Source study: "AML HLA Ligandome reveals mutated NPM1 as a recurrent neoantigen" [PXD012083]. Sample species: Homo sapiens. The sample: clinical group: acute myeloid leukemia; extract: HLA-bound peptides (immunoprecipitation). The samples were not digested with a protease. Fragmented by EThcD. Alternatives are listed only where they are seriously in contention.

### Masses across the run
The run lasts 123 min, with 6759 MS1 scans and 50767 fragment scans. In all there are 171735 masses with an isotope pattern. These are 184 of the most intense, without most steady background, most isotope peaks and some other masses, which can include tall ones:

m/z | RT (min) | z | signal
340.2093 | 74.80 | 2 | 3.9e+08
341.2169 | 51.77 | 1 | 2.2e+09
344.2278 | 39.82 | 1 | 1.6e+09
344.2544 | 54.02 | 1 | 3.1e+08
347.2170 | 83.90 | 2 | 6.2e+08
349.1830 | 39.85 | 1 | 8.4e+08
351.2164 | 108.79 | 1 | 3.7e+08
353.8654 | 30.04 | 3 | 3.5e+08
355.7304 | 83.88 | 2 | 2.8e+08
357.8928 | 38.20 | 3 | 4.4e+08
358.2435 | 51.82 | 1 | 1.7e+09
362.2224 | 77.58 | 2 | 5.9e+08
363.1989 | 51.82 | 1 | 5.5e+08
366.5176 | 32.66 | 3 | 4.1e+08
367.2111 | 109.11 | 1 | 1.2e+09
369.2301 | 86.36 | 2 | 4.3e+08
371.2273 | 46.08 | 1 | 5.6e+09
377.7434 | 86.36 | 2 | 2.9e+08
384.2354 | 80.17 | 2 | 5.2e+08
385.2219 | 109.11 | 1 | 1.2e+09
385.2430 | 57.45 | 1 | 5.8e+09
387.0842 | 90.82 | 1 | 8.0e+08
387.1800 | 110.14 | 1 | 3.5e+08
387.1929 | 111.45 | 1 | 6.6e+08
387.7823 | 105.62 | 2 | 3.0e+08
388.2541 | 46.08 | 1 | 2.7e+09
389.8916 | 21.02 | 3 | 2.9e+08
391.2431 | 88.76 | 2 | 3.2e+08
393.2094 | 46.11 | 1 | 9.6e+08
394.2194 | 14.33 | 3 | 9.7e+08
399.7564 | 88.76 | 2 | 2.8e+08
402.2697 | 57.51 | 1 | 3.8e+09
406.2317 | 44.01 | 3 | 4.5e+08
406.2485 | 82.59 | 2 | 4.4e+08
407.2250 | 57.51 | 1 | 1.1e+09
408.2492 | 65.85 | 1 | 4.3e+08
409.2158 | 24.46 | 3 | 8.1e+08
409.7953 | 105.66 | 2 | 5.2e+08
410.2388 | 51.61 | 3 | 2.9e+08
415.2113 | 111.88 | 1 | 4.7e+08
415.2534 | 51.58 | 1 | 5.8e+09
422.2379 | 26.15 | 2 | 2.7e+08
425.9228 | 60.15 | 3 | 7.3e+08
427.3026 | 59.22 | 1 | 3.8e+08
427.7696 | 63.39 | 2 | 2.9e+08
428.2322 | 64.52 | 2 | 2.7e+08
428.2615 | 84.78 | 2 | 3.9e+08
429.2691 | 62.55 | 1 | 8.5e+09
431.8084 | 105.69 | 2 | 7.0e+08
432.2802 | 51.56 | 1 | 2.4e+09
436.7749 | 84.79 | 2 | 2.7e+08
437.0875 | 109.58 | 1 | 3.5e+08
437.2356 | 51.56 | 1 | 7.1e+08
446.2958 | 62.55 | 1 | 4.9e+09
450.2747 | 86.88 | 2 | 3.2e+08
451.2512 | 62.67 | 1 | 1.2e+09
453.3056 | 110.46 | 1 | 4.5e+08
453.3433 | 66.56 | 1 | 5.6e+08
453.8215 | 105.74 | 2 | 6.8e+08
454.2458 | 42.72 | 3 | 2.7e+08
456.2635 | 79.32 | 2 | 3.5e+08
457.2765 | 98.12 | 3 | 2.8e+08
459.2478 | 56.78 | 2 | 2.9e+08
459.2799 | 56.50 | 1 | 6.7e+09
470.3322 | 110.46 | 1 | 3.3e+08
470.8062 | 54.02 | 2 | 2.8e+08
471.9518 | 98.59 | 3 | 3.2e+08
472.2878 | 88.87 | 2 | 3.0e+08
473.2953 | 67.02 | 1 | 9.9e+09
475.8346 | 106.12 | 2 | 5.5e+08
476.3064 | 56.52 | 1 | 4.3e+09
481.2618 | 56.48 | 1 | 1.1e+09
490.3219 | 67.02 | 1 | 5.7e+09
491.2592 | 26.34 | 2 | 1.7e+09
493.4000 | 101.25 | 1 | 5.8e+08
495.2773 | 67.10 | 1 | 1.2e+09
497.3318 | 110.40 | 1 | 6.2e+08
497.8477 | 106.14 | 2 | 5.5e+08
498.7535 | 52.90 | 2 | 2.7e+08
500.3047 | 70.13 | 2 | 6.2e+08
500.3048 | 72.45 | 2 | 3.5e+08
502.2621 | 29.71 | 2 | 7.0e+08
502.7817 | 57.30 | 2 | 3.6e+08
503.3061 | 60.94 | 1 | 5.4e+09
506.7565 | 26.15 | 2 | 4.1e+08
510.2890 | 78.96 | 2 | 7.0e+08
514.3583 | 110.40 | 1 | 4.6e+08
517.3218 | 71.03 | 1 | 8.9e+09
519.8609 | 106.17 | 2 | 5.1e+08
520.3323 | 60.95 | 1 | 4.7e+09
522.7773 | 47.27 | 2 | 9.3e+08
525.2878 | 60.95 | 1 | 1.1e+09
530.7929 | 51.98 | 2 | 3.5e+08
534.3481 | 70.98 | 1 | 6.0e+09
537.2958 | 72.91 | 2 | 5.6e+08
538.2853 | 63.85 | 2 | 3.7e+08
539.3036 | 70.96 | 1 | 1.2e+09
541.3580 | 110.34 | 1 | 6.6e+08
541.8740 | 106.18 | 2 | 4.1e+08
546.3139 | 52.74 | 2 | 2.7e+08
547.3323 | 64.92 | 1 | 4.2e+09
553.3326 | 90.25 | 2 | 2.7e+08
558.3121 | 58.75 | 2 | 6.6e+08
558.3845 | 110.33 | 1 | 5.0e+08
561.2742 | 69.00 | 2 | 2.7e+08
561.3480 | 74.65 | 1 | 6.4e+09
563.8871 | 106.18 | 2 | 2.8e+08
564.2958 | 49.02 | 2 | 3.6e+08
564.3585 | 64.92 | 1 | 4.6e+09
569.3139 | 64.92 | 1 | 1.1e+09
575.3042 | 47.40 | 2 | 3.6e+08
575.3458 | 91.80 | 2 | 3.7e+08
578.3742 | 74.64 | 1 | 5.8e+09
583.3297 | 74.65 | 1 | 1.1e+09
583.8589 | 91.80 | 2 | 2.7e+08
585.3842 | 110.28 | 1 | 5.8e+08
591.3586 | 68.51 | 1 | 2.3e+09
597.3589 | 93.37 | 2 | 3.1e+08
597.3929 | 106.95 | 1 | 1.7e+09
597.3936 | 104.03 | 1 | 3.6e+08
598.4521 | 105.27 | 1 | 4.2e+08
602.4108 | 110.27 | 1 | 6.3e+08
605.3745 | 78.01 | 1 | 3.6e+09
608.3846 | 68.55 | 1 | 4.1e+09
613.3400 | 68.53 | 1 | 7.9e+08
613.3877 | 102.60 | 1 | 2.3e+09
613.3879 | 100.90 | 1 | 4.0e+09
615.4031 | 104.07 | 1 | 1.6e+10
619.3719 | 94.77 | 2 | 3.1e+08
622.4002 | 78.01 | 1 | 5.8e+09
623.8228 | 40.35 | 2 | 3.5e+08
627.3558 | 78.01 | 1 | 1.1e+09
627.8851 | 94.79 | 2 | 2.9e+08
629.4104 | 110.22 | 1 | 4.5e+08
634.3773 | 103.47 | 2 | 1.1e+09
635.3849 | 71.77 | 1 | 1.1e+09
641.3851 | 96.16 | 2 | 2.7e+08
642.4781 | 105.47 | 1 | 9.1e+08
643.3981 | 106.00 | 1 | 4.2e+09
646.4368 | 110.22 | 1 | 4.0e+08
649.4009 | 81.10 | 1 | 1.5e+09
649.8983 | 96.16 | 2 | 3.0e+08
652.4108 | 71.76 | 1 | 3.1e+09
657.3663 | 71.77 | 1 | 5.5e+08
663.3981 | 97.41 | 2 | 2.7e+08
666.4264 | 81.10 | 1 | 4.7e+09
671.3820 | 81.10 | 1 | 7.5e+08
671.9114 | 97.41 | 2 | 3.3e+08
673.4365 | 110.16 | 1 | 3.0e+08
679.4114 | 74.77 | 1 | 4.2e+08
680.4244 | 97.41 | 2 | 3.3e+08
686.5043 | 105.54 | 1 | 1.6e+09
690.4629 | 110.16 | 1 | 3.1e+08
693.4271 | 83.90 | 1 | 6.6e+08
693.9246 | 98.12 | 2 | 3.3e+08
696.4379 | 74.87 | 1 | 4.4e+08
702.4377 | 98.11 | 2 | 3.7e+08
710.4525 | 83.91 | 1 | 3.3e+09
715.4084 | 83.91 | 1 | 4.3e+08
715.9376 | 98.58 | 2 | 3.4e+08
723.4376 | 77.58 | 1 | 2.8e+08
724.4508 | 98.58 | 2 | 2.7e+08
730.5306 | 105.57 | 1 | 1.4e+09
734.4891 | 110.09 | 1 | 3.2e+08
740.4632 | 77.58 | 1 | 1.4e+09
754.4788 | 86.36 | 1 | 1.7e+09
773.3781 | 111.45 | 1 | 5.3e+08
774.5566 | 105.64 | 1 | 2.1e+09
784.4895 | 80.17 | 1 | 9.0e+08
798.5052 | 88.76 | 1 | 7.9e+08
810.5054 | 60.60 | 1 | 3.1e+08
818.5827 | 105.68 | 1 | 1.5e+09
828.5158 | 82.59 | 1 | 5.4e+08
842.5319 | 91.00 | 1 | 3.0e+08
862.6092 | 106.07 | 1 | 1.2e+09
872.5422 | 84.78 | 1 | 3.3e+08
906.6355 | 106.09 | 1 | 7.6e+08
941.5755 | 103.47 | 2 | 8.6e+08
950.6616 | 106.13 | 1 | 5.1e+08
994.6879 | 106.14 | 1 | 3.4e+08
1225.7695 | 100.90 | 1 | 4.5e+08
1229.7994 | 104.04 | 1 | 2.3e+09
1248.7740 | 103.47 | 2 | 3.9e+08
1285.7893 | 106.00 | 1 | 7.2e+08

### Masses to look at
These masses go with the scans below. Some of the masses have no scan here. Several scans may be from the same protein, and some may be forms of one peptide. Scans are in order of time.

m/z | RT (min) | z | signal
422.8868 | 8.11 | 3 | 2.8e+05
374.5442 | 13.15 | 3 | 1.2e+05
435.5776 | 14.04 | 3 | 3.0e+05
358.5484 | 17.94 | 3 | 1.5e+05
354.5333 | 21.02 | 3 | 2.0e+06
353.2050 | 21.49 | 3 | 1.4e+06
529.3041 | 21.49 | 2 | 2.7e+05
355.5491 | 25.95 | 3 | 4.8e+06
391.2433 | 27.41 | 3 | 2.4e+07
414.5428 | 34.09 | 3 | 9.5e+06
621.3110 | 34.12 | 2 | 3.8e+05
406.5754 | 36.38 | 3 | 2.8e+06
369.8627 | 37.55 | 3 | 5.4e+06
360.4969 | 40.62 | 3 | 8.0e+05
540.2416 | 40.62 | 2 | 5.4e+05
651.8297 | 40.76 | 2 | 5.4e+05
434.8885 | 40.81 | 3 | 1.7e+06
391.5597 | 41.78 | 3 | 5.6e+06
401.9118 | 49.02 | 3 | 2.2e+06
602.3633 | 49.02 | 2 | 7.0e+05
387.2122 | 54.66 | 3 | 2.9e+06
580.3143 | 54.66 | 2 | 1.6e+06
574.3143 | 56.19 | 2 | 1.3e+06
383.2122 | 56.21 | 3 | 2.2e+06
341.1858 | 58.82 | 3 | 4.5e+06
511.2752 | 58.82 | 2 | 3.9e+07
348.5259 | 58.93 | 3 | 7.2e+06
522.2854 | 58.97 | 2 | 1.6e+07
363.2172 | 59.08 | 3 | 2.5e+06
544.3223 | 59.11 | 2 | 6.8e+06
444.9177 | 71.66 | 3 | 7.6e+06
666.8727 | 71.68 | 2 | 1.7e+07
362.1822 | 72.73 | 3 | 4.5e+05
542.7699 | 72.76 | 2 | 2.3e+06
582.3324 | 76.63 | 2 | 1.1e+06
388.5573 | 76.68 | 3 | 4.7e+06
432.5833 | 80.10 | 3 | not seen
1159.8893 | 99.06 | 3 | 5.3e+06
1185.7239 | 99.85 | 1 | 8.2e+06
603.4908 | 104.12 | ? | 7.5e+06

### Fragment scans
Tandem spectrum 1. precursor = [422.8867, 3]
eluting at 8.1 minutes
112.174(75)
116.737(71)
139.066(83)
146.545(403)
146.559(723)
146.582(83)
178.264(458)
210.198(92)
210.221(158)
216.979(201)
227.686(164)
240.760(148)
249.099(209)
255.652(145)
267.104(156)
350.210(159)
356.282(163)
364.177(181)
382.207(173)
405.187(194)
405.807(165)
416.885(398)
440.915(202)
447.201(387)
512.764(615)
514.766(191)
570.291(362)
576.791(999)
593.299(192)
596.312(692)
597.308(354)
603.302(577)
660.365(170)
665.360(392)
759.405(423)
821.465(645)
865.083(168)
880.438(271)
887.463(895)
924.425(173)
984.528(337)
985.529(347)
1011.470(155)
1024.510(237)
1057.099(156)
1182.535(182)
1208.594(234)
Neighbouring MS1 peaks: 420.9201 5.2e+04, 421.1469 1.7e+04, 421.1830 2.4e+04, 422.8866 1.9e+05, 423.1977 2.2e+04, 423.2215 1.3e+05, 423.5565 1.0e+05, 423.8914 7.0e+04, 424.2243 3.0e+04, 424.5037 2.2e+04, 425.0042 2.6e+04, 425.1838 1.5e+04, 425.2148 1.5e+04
What it could be:
#1 EHYRRQHQL, 0.99
Protein: Piezo-type mechanosensitive ion channel component 1 (PIEZO1, Q92508)
Assigned peaks: z5 665.360, z6 821.465, z7 984.528, c3 447.201, c4 603.302, c5 759.405, c6 887.463, c7++ 512.764, c8++ 576.791, z3+H 382.207, b2-H2O 249.099, prec-H2O+++ 416.885, z7 isotope 985.529

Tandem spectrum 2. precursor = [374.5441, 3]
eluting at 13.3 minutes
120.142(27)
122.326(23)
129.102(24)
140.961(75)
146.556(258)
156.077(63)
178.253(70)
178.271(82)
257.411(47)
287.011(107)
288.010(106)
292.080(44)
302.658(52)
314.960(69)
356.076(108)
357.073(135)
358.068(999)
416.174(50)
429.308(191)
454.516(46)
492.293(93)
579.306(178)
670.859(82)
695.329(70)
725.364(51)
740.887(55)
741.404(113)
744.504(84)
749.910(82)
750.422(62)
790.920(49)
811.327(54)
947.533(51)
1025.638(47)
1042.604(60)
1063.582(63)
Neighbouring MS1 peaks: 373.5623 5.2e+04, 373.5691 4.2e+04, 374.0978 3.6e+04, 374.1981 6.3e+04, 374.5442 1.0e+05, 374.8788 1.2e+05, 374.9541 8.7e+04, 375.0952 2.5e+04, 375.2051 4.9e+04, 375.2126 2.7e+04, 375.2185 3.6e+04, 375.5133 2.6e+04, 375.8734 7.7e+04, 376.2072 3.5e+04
What it could be:
#1 RVRDAPAVTH, 0.90
Protein: Zinc finger protein 16 (ZNF16, P17020)
Assigned peaks: y1 156.077, z6 579.306, c3 429.308, c9++ 492.293

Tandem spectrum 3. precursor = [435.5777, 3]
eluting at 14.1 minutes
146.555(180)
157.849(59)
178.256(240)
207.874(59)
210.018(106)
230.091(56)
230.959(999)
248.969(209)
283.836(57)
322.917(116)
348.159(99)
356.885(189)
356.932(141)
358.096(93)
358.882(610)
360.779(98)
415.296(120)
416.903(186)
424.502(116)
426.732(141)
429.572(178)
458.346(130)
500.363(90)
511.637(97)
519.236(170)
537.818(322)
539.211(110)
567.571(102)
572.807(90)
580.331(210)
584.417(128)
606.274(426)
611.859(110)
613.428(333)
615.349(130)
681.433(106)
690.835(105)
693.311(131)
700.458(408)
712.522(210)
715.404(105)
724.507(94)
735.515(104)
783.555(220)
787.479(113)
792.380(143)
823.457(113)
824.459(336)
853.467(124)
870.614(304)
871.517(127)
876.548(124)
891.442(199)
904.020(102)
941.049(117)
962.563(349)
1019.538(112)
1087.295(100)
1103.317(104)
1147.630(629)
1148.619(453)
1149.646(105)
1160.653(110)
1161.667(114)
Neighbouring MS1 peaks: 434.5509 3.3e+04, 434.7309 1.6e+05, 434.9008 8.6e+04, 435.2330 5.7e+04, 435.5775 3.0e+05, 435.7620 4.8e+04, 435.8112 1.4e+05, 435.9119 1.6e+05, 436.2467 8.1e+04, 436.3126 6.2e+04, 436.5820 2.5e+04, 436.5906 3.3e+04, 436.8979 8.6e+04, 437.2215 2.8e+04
What it could be:
#1 ETPSSSSVVKKR, 0.99
Protein: Phosphatidate phosphatase LPIN1 (LPIN1, Q14693)
Assigned peaks: y10++ 537.818, y10+++ 358.882, z3 415.296, z5 613.428, z6 700.458, z11++ 580.331, c5 519.236, c6 606.274, c7 693.311, c8 792.380, c9 891.442, c10 1019.538, c11 1147.630, z9+H 962.563, prec-H2O+++ 429.572

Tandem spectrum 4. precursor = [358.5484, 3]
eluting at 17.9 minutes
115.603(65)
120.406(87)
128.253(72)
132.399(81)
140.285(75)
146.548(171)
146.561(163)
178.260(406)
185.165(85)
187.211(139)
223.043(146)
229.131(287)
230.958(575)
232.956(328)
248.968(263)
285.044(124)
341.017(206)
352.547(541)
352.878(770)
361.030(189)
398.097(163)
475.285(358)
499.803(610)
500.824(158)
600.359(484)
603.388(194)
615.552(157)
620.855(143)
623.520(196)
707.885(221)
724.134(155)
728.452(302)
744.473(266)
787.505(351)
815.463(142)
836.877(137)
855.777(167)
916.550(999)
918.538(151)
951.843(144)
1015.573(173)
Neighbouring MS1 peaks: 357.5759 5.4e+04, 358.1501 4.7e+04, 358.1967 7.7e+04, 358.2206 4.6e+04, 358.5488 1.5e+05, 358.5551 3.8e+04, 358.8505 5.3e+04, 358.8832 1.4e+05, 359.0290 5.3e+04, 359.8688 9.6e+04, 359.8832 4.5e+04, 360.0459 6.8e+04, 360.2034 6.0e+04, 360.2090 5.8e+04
What it could be:
#1 ELSKKIAER, 0.95
Protein: Phosphoribosyl pyrophosphate synthase-associated protein 2 (PRPSAP2, O60256)
Assigned peaks: y6 744.473, z5 600.359, z6 728.452, c4 475.285, c5 603.388, c7 787.505, c8 916.550, prec-H2O+++ 352.547, prec-NH3+++ 352.878

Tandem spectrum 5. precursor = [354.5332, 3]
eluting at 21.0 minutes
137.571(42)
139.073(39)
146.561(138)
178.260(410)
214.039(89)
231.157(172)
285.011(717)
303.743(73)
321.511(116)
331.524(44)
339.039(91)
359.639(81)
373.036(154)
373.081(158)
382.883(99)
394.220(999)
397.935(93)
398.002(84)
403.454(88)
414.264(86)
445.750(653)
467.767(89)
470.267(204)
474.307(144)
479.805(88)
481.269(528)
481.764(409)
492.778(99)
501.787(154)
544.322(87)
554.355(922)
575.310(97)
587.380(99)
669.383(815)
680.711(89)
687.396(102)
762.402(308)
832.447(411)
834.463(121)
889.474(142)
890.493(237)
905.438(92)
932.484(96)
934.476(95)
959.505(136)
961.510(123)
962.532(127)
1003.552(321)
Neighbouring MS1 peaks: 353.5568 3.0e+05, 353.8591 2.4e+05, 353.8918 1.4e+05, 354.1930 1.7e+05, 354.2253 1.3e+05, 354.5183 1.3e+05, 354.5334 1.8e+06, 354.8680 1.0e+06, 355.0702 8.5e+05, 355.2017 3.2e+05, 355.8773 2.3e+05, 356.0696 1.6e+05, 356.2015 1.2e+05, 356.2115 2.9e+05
What it could be:
#1 RGYDRPKAV, 0.99
Protein: Discoidin, CUB and LCCL domain-containing protein 1 (DCBLD1, Q8N8Z6)
Assigned peaks: y4 414.264, z5 554.355, z6 669.383, z7 832.447, z8 889.474, c2 231.157, c3 394.220, c6 762.402, c7 890.493, c7++ 445.750, c8++ 481.269

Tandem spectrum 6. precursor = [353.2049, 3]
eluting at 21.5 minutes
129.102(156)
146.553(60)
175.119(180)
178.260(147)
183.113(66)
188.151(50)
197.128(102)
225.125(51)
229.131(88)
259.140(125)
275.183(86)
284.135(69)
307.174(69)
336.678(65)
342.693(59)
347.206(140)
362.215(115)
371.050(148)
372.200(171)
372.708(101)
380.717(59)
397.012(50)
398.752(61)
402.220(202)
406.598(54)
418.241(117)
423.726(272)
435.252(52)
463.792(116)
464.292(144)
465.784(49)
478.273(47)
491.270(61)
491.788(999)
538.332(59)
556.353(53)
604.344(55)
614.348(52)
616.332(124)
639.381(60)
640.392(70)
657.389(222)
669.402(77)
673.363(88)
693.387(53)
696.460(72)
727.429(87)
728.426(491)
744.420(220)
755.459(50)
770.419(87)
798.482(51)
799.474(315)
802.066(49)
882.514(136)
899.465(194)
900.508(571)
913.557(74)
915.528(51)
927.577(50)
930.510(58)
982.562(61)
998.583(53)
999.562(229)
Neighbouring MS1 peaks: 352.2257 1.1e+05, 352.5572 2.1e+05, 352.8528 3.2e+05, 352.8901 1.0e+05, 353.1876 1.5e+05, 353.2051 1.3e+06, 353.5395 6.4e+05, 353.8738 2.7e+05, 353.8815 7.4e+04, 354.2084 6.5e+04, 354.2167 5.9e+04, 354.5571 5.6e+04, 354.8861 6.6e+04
What it could be:
#1 EALKPTAATR, 0.99
Protein: Leukocyte receptor cluster member 9 (LENG9, Q96B70)
Assigned peaks: y1 175.119, y3 347.206, y4 418.241, y6 616.332, z4 402.220, c5 556.353, c6 657.389, c7 728.426, c8 799.474, c9 900.508, y2-NH3 259.140, b7-H2O 693.387

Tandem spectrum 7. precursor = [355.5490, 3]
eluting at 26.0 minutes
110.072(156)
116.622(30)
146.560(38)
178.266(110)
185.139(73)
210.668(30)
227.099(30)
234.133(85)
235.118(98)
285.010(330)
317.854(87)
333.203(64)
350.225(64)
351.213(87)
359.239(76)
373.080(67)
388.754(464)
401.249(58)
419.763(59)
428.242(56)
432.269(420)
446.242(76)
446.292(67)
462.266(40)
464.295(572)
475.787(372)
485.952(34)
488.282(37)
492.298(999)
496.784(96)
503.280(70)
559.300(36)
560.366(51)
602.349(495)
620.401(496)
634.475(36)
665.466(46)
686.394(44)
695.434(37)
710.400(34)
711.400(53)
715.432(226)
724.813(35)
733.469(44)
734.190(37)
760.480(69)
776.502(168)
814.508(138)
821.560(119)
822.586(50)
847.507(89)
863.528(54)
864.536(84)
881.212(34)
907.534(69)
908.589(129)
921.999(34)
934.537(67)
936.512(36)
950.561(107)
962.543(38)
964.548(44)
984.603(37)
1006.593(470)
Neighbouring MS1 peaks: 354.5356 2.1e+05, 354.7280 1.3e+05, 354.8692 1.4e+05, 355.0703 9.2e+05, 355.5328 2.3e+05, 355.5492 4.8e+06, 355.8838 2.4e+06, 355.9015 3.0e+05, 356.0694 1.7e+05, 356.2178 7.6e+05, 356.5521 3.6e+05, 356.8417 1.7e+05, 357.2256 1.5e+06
What it could be:
#1 HPVIRRSSL, 0.99
Protein: E3 ubiquitin-protein ligase HUWE1 (HUWE1, Q7Z6Z7)
Assigned peaks: y4 462.266, z4 446.242, z5 602.349, z6 715.432, z7 814.508, b2 235.118, c3 351.213, c4 464.295, c5 620.401, c6 776.502, c6++ 388.754, c7 863.528, c7++ 432.269, c8 950.561, c8++ 475.787, immonium H 110.072

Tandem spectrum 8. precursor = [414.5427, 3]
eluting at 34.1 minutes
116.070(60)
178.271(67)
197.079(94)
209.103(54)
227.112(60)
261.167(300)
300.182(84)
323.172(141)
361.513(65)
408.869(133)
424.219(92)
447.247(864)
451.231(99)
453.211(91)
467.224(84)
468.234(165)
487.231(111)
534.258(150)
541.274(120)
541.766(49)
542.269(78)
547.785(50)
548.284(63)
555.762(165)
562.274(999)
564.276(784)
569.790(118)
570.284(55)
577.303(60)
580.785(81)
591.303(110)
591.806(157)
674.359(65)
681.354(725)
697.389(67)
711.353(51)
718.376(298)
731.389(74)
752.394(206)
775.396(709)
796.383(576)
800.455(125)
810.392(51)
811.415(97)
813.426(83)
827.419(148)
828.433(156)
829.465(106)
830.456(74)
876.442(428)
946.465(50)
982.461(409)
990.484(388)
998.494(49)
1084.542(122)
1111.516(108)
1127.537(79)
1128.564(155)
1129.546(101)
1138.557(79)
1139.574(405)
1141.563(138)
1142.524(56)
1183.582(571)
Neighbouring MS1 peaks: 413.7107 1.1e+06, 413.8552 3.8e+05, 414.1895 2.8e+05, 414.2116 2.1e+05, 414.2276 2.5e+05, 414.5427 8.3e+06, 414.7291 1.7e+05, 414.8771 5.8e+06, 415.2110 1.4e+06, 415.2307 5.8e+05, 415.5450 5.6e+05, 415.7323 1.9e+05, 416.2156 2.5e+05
What it could be:
#1 SRWDRGTNHL, 0.99
Protein: Exostosin-2 (EXT2, Q93063)
Assigned peaks: y5 541.274, z4 468.234, z6 681.354, z7 796.383, z8 982.461, z9 1138.557, z9++ 569.790, b8++ 487.231, b9++ 555.762, c2 261.167, c3 447.247, c4 562.274, c5 718.376, c6 775.396, c7 876.442, c8 990.484, c9 1127.537, c9++ 564.276, y4-NH3 467.224, z9+H 1139.574, b2-NH3 227.112, prec-NH3+++ 408.869

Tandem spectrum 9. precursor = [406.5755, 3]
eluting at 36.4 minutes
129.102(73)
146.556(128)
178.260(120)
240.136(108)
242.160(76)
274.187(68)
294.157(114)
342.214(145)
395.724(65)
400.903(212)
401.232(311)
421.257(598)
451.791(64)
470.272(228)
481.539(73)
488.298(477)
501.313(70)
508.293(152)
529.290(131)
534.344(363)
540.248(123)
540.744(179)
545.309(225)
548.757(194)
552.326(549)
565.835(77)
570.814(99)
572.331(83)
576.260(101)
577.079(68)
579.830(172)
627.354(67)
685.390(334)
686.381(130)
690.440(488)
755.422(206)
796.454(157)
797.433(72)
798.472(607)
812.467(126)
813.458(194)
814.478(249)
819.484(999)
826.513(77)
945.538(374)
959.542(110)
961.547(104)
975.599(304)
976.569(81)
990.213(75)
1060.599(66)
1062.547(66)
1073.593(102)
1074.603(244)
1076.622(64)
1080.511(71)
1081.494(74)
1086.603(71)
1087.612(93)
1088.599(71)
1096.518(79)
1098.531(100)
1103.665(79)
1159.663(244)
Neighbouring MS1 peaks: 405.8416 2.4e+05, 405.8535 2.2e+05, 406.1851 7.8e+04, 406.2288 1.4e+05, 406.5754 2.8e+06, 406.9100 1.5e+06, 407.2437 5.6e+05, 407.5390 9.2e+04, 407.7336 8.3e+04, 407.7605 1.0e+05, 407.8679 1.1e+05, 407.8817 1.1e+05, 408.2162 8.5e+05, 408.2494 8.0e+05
What it could be:
#1 KQFLRERQL, 0.99
Protein: Zinc finger and BTB domain-containing protein 1 (ZBTB1, Q9Y2K1)
Assigned peaks: y4 545.309, y6 814.478, y7 961.547, z4 529.290, z5 685.390, z6 798.472, z7 945.538, z8 1073.593, b8 1086.603, c2 274.187, c3 421.257, c4 534.344, c5 690.440, c6 819.484, c7 975.599, c7++ 488.298, c8 1103.665, c8++ 552.326, z8+H 1074.603, b2-NH3 240.136, prec-NH3+++ 400.903, b8 isotope 1087.612

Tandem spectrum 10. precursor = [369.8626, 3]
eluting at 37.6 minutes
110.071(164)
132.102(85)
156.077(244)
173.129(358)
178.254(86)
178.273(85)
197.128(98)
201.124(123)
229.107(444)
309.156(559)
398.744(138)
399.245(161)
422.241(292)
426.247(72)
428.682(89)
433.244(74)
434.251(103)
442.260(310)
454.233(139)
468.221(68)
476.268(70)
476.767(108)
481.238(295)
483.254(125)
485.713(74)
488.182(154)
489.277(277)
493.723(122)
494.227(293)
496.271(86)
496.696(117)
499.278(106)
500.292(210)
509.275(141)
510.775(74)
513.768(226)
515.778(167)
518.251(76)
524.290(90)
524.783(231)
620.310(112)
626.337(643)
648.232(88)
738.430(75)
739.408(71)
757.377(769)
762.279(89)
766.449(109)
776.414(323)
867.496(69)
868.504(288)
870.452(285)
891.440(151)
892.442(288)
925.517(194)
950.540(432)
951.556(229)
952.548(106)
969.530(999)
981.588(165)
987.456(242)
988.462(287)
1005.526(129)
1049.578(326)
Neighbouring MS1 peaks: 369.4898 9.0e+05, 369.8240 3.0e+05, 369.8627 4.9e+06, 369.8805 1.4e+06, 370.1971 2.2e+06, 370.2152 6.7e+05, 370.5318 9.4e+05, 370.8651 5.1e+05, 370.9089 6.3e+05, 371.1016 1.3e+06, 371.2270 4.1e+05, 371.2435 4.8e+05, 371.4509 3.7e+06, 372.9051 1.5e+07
What it could be:
#1 SLDRHMLVH, 0.99
Protein: Ras-responsive element-binding protein 1 (RREB1, Q92766)
Assigned peaks: y1 156.077, y7++ 454.233, y8++ 510.775, z4 483.254, z5 620.310, z6 776.414, z7 891.440, b2 201.124, c4 489.277, c5 626.337, c6 757.377, c8 969.530, z7+H 892.442, z8+H 1005.526, a2 173.129, immonium H 110.071

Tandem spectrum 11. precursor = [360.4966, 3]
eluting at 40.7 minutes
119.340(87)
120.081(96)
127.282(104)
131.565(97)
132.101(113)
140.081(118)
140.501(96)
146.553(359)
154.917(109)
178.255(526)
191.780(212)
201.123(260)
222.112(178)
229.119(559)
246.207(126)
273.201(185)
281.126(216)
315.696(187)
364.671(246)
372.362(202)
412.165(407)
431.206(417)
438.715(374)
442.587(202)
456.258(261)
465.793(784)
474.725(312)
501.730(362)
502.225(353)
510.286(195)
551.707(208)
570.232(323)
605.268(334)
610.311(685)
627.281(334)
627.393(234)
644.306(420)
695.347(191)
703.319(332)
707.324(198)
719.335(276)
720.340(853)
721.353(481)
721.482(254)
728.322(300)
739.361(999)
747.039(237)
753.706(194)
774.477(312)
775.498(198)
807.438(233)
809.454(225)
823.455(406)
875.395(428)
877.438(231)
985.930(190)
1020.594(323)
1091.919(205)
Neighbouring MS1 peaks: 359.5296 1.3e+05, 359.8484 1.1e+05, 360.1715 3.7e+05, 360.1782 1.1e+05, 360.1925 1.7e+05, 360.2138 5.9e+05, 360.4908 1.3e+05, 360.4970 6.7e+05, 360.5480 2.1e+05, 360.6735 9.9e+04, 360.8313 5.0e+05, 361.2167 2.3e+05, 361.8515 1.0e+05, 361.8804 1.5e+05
What it could be:
#1 MGFTREHAM, 0.99
Protein: E3 ubiquitin-protein ligase HUWE1 (HUWE1, Q7Z6Z7)
Assigned peaks: y8++ 474.725, z5 627.281, z6 728.322, z6++ 364.671, z7 875.395, c5 610.311, c6 739.361, c7++ 438.715, immonium F 120.081

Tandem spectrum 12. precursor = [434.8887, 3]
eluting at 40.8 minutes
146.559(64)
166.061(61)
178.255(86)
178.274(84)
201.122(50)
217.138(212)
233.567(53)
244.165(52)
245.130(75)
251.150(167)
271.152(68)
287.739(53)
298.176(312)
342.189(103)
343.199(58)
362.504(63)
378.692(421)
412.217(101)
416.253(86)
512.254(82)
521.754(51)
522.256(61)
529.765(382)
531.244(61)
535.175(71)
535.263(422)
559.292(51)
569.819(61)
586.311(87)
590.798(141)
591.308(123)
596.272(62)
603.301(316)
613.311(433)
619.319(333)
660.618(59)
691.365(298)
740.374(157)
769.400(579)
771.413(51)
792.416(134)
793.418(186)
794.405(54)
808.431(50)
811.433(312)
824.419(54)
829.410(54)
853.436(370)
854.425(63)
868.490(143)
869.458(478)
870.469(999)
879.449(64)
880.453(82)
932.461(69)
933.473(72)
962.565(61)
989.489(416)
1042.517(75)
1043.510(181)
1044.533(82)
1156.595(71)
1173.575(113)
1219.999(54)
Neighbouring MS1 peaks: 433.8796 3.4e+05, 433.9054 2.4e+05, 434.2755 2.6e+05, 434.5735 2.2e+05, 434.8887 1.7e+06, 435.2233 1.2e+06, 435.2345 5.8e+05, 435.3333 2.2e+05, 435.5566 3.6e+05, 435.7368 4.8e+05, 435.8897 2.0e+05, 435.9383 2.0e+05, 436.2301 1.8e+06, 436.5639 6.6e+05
What it could be:
#1 MIYSTRYGSPK, 0.99
Protein: Voltage-gated potassium channel subunit beta-2 (KCNAB2, Q13303)
Assigned peaks: y2 244.165, y7 808.431, y9++ 529.765, y10++ 586.311, z5 535.263, z6 691.365, z7 792.416, z8 879.449, z9 1042.517, z9++ 521.754, b2 245.130, b5 596.272, c4 512.254, c5 613.311, c6 769.400, c7 932.461, c8 989.489, c10 1173.575, z7+H 793.418, z8+H 880.453, z9+H 1043.510, z10+H 1156.595, a2 217.138, z9++ isotope 522.256, c7 isotope 933.473

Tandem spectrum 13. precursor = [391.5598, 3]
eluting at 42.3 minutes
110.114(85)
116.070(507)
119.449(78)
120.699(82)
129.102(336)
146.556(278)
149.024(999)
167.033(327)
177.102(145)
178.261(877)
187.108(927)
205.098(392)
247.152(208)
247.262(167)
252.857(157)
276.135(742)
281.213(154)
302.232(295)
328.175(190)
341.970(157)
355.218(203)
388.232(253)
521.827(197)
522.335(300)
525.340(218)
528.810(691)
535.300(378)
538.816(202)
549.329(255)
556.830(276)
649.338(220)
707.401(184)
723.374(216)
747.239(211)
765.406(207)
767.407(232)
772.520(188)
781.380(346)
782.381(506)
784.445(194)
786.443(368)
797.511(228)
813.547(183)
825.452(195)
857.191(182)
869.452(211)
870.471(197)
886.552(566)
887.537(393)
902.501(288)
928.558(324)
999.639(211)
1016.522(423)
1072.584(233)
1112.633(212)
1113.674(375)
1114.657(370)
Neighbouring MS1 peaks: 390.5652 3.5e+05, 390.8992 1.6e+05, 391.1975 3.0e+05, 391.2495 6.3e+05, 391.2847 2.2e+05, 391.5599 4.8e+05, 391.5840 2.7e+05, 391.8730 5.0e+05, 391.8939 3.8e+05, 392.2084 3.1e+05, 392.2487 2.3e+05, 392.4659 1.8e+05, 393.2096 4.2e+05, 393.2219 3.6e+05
What it could be:
#1 DRVFNRPRI, 0.80
#2 none of these, 0.20
Protein: Probable U3 small nucleolar RNA-associated protein 11 (UTP11, Q9Y3A2), if the peptide is right
Assigned peaks: z4 525.340, z6 786.443, c3 388.232, c4 535.300, c5 649.338, c7 902.501, b3-H2O++ 177.102

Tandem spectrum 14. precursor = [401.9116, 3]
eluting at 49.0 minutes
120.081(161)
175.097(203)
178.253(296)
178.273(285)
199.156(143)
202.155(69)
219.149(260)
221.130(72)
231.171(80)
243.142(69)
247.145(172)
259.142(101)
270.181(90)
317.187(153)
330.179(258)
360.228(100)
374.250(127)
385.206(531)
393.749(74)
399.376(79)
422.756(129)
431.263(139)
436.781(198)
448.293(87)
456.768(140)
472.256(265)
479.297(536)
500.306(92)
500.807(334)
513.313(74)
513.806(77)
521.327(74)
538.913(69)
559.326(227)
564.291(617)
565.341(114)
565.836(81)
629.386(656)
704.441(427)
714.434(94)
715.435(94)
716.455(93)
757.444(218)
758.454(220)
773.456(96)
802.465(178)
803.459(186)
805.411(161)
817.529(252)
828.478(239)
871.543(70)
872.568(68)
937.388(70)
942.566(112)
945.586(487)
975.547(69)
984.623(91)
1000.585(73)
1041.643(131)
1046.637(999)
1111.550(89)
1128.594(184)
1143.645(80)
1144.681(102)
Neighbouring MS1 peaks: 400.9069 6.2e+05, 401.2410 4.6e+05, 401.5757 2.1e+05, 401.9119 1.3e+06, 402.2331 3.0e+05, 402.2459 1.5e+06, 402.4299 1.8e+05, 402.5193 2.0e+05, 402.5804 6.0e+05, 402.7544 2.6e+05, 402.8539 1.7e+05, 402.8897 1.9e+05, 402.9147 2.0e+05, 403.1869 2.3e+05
What it could be:
#1 FVIAQKIQTR, 0.99
Protein: Probable U3 small nucleolar RNA-associated protein 11 (UTP11, Q9Y3A2)
Assigned peaks: y6 773.456, y7++ 422.756, y8++ 479.297, z5 629.386, z6 757.444, z7 828.478, b2 247.145, b3 360.228, b4 431.263, b5 559.326, c4 448.293, c6 704.441, c7 817.529, c8 945.586, c9 1046.637, y2-NH3 259.142, z6+H 758.454, z9+H 1041.643, a2 219.149, immonium F 120.081

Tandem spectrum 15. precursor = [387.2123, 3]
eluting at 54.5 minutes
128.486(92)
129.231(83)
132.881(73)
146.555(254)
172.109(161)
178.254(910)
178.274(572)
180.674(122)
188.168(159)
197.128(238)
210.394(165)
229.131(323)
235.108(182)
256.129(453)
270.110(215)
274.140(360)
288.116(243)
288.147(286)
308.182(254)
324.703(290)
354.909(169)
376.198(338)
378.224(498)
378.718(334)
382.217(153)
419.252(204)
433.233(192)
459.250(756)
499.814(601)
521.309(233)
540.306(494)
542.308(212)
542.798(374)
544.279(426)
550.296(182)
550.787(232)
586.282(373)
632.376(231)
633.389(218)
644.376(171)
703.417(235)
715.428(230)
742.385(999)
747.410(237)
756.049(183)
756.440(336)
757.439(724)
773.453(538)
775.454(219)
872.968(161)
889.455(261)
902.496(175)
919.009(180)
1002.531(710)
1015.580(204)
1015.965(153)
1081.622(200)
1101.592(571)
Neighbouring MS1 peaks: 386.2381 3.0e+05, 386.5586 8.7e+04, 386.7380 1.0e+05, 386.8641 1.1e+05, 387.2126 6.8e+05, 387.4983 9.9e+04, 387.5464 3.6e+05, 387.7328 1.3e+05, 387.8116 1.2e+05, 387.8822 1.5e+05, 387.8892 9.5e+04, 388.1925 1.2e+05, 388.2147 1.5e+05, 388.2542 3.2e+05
What it could be:
#1 ELGPDGRFLR, 0.99
Protein: HLA class I histocompatibility antigen, alpha chain E (HLA-E, P13747)
Assigned peaks: y5++ 324.703, y6++ 382.217, y8++ 459.250, z3 419.252, z5 632.376, z6 747.410, c6 586.282, c7 742.385, c8 889.455, c9 1002.531, int(GPD) 270.110

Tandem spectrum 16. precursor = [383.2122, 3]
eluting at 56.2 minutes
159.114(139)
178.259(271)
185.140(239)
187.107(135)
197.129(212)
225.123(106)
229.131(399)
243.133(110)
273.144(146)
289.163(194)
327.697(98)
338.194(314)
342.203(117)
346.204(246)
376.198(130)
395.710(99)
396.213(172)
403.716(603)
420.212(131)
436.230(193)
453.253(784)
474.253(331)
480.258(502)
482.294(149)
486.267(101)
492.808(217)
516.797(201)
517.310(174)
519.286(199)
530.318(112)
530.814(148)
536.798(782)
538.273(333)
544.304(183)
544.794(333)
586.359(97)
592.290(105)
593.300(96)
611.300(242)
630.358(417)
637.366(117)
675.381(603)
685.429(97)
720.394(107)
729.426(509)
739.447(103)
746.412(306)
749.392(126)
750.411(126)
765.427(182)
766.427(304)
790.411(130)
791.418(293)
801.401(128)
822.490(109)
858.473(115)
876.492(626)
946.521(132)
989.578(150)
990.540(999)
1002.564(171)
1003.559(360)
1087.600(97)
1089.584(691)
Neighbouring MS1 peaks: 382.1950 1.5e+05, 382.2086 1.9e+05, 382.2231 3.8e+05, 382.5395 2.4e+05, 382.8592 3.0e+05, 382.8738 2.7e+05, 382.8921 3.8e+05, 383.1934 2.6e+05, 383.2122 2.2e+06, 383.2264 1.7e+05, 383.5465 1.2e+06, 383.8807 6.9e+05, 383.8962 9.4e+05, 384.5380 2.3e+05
What it could be:
#1 ELVDRVFNR, 0.99
Protein: Probable U3 small nucleolar RNA-associated protein 11 (UTP11, Q9Y3A2)
Assigned peaks: y2 289.163, y3 436.230, y5++ 346.204, y6++ 403.716, y7++ 453.253, z2 273.144, z3 420.212, z4 519.286, z5 675.381, z5++ 338.194, z6 790.411, z6++ 395.710, z8 1002.564, b2 243.133, b3 342.203, c4 474.253, c5 630.358, c6 729.426, c7 876.492, c8 990.540, z6+H 791.418, b2-H2O 225.123

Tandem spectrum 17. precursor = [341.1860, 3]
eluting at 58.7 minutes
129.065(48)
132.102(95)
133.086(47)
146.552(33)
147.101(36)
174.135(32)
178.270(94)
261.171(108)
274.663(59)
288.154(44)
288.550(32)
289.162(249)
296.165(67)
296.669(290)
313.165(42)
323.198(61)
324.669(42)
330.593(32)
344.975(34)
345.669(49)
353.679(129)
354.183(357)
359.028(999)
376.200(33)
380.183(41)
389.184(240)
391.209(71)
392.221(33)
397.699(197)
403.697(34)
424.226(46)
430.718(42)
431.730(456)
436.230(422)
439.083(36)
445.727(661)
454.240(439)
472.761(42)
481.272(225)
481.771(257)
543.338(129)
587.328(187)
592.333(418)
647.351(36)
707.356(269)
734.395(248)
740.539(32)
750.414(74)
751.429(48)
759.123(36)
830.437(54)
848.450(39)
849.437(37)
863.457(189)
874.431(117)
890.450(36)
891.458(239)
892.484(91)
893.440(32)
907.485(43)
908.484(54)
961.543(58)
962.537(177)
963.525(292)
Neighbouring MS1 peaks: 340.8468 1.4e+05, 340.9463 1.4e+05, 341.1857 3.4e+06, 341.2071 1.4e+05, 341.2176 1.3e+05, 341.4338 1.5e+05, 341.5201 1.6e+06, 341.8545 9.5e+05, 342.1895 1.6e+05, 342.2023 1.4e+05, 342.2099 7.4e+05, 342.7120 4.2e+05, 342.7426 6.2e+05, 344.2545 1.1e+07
What it could be:
#1 DRFRDSIL, 0.99
Protein: Fatty acid synthase (FASN, P49327)
Assigned peaks: y1 132.102, y6 750.414, z5 587.328, z6 734.395, b4++ 288.154, b5++ 345.669, b6++ 389.184, b7 890.450, b7++ 445.727, c2 289.162, c3 436.230, c4 592.333, c4++ 296.669, c5 707.356, c5++ 354.183, c6++ 397.699, c7++ 454.240, b6-H2O++ 380.183, a3 391.209

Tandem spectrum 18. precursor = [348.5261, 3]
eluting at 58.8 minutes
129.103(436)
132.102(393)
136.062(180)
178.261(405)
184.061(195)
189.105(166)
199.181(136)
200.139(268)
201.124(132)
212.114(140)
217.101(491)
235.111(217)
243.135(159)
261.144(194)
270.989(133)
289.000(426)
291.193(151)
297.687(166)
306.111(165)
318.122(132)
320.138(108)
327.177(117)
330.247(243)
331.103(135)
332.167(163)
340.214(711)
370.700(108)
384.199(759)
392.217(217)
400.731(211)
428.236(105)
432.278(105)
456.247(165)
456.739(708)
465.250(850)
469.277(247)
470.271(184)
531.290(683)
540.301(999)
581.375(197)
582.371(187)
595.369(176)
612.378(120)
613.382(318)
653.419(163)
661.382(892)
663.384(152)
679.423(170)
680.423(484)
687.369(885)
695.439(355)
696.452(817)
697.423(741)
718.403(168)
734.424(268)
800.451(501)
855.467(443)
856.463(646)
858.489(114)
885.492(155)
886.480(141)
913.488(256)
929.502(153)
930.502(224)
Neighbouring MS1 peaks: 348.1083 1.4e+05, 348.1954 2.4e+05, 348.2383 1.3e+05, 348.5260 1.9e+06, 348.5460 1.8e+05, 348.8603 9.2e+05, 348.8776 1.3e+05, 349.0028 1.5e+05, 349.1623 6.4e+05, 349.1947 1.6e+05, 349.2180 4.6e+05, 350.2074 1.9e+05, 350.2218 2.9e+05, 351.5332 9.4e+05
What it could be:
#1 ATHGRFLEI, 0.99
Protein: Fatty acid synthase (FASN, P49327)
Assigned peaks: y1 132.102, y2 261.144, y6 734.424, z5 661.382, z6 718.403, z7 855.467, z7++ 428.236, b7++ 392.217, b8++ 456.739, c3 327.177, c4 384.199, c5 540.301, c6 687.369, c7 800.451, c7++ 400.731, c8 929.502, c8++ 465.250, y2-H2O 243.135, z7+H 856.463

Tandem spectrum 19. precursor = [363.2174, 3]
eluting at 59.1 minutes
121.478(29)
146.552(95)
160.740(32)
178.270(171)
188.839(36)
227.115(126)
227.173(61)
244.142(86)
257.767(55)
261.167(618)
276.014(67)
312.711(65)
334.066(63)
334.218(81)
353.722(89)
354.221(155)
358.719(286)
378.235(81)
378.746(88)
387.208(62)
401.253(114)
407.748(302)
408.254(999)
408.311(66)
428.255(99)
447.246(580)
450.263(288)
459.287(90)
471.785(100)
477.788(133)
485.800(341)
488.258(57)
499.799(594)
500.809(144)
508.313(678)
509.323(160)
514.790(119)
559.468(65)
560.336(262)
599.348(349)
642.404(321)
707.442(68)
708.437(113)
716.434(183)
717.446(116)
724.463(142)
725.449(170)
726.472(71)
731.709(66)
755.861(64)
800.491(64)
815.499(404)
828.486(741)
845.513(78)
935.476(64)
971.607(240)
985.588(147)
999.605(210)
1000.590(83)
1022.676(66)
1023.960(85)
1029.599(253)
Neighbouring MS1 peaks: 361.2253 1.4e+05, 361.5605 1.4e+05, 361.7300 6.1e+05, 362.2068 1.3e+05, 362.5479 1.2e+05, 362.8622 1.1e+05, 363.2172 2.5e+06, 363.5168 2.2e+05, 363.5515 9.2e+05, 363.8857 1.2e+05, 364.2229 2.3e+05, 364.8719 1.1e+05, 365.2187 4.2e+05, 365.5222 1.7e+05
What it could be:
#1 SRWLRVTVA, 0.99
Protein: Fatty acid synthase (FASN, P49327)
Assigned peaks: y8++ 500.809, z6 642.404, z7 828.486, b2 244.142, b7++ 450.263, b8++ 499.799, c2 261.167, c3 447.246, c4 560.336, c5 716.434, c5++ 358.719, c6 815.499, c6++ 408.254, c8++ 508.313, b2-NH3 227.115

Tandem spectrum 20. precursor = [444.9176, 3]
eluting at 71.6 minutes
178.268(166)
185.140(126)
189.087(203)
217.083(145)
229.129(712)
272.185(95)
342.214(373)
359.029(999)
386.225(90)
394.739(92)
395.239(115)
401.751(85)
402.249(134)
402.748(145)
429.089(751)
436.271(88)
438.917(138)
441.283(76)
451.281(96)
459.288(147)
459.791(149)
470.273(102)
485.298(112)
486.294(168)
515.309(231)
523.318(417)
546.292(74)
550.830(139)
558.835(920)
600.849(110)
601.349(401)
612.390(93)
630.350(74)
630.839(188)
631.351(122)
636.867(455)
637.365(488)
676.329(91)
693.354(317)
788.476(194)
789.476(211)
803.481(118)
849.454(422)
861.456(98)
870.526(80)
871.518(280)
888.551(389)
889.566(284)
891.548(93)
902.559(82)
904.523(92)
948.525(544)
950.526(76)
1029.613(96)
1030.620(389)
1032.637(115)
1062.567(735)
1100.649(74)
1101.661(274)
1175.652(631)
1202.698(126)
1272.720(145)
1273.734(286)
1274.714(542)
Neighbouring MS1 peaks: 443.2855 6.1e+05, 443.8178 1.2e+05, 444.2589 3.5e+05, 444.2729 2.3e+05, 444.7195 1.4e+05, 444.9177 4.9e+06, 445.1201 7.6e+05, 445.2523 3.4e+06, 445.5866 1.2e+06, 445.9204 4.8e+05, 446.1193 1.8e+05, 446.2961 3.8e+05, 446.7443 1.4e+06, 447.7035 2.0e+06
What it could be:
#1 DTAQIFRVNLR, 0.99
Protein: HLA class I histocompatibility antigen, alpha chain E (HLA-E, P13747)
Assigned peaks: y3 402.249, y6++ 402.748, y7++ 459.288, y8++ 523.318, y9++ 558.835, z2 272.185, z3 386.225, z4 485.298, z6 788.476, z6++ 394.739, z7++ 451.281, z8 1029.613, z8++ 515.309, z9 1100.649, z9++ 550.830, z10++ 601.349, b2 217.083, b6 676.329, c5 546.292, c6 693.354, c7 849.454, c8 948.525, c9 1062.567, c10 1175.652, y10-NH3++ 600.849, z6+H 789.476, z7+H 902.559, z8+H 1030.620, z9+H 1101.661, z10+H 1202.698, a2 189.087, prec-H2O+++ 438.917, y7++ isotope 459.791

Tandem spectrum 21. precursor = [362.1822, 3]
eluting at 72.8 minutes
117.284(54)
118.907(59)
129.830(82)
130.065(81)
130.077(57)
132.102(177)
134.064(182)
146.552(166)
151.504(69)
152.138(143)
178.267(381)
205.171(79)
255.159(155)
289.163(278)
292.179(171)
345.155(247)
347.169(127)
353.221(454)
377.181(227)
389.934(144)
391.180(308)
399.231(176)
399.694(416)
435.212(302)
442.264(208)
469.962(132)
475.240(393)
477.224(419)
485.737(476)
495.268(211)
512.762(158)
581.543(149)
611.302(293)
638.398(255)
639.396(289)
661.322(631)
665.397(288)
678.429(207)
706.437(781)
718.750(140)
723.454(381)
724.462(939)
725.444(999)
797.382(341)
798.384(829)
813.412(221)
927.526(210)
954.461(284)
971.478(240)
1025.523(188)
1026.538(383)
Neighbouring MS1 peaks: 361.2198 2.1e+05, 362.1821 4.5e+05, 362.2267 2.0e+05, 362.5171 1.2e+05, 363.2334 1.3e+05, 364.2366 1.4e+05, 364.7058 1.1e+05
What it could be:
#1 DRWWHATL, 0.99
Protein: JmjC domain-containing protein 8 (JMJD8, Q96S16)
Assigned peaks: y1 132.102, y6 813.412, z5 611.302, z6 797.382, b5++ 391.180, b7++ 477.224, c2 289.163, c3 475.240, c4 661.322, c5 798.384, c5++ 399.694, c6++ 435.212, c7++ 485.737

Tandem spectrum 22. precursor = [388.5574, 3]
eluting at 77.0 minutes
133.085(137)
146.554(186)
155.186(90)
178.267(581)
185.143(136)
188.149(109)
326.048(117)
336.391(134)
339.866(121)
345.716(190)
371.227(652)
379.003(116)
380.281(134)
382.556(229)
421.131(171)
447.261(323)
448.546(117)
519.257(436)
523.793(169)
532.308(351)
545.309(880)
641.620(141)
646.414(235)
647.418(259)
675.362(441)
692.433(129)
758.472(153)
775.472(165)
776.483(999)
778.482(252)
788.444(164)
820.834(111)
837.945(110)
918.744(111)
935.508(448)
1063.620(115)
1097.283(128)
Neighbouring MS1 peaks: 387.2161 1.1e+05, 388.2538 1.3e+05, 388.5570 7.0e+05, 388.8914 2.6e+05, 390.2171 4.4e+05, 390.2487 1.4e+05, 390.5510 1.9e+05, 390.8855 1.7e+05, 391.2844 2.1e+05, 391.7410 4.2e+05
What it could be:
#1 QPFERLFKV, 0.99
Protein: E3 ubiquitin-protein ligase HUWE1 (HUWE1, Q7Z6Z7)
Assigned peaks: z5 646.414, z6 775.472, b8++ 523.793, c4 519.257, c5 675.362, c6 788.444, c7 935.508, c8 1063.620, c8++ 532.308, prec-H2O+++ 382.556

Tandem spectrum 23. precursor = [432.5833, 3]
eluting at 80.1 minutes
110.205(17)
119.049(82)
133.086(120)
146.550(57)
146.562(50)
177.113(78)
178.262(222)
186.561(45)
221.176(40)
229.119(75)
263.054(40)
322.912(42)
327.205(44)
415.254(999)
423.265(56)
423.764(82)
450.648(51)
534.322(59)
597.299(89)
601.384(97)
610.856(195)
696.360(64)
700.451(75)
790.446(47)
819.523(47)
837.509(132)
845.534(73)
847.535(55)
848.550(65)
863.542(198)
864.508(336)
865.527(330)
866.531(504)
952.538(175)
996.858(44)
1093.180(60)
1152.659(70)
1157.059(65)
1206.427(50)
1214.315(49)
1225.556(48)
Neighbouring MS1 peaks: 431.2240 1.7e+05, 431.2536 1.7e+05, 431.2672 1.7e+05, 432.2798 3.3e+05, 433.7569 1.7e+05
What it could be:
#1 EVVDHVFPLLK, 0.99
Protein: Phosphatidate phosphatase LPIN1 (LPIN1, Q14693)
Assigned peaks: y9++ 534.322, z5 601.384, z6 700.451, z7 837.509, z8 952.538, b2 229.119, c5 597.299, c6 696.360

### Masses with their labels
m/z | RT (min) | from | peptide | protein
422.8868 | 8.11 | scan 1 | EHYRRQHQL | PIEZO1
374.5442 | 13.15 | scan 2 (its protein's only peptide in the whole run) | RVRDAPAVTH | ZNF16 (rests on one peptide)
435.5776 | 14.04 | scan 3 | ETPSSSSVVKKR | LPIN1
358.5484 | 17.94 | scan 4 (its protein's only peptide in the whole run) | ELSKKIAER | PRPSAP2 (rests on one peptide)
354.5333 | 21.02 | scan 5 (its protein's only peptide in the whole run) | RGYDRPKAV | DCBLD1 (rests on one peptide)
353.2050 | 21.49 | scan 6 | EALKPTAATR | LENG9
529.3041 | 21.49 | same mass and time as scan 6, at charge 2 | EALKPTAATR | LENG9
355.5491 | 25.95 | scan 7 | HPVIRRSSL | HUWE1
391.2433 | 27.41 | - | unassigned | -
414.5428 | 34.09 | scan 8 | SRWDRGTNHL | EXT2
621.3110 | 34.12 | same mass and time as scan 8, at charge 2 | SRWDRGTNHL | EXT2
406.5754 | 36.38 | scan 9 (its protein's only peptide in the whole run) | KQFLRERQL | ZBTB1 (rests on one peptide)
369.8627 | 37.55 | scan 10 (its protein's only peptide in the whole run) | SLDRHMLVH | RREB1 (rests on one peptide)
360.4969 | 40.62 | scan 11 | MGFTREHAM | HUWE1
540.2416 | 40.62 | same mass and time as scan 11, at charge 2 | MGFTREHAM | HUWE1
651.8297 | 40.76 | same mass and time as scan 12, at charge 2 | MIYSTRYGSPK | KCNAB2
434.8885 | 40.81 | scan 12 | MIYSTRYGSPK | KCNAB2
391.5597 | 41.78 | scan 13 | DRVFNRPRI (uncertain) | UTP11, if the peptide is right
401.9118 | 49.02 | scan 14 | FVIAQKIQTR | UTP11
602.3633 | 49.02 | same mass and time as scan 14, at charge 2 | FVIAQKIQTR | UTP11
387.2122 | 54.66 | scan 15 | ELGPDGRFLR | HLA-E
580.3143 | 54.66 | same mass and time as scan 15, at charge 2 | ELGPDGRFLR | HLA-E
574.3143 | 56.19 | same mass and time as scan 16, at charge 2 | ELVDRVFNR | UTP11
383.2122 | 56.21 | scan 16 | ELVDRVFNR | UTP11
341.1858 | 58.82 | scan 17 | DRFRDSIL | FASN
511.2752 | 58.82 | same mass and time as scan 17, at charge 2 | DRFRDSIL | FASN
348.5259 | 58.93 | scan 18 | ATHGRFLEI | FASN
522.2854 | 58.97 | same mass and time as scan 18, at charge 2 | ATHGRFLEI | FASN
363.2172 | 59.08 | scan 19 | SRWLRVTVA | FASN
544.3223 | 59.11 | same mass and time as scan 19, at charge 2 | SRWLRVTVA | FASN
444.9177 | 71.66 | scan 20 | DTAQIFRVNLR | HLA-E
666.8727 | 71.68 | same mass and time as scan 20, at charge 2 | DTAQIFRVNLR | HLA-E
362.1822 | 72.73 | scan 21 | DRWWHATL | JMJD8
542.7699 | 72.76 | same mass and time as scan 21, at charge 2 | DRWWHATL | JMJD8
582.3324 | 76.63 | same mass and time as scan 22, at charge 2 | QPFERLFKV | HUWE1
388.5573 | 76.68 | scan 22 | QPFERLFKV | HUWE1
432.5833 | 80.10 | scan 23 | EVVDHVFPLLK | LPIN1
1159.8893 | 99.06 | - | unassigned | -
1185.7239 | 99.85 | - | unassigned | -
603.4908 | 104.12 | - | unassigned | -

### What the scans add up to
- Scans 3 and 23: 2 peptides of Phosphatidate phosphatase LPIN1 (LPIN1, Q14693). These scans cover residues 144-155 and 844-854 of its 890 residues.
- Scans 7, 11 and 22: 3 peptides of E3 ubiquitin-protein ligase HUWE1 (HUWE1, Q7Z6Z7). These scans cover residues 625-633, 1328-1336 and 3440-3448 of its 4374 residues.
- Scans 14 and 16: 2 peptides of Probable U3 small nucleolar RNA-associated protein 11 (UTP11, Q9Y3A2). These scans cover residues 160-168 and 213-222 of its 253 residues. Scan 13 may belong here too.
- Scans 15 and 20: 2 peptides of HLA class I histocompatibility antigen, alpha chain E (HLA-E, P13747). These scans cover residues 90-100 and 123-132 of its 358 residues.
- Scans 17, 18 and 19: 3 peptides of Fatty acid synthase (FASN, P49327). These scans cover residues 514-521, 1081-1089 and 1761-1769 of its 2511 residues.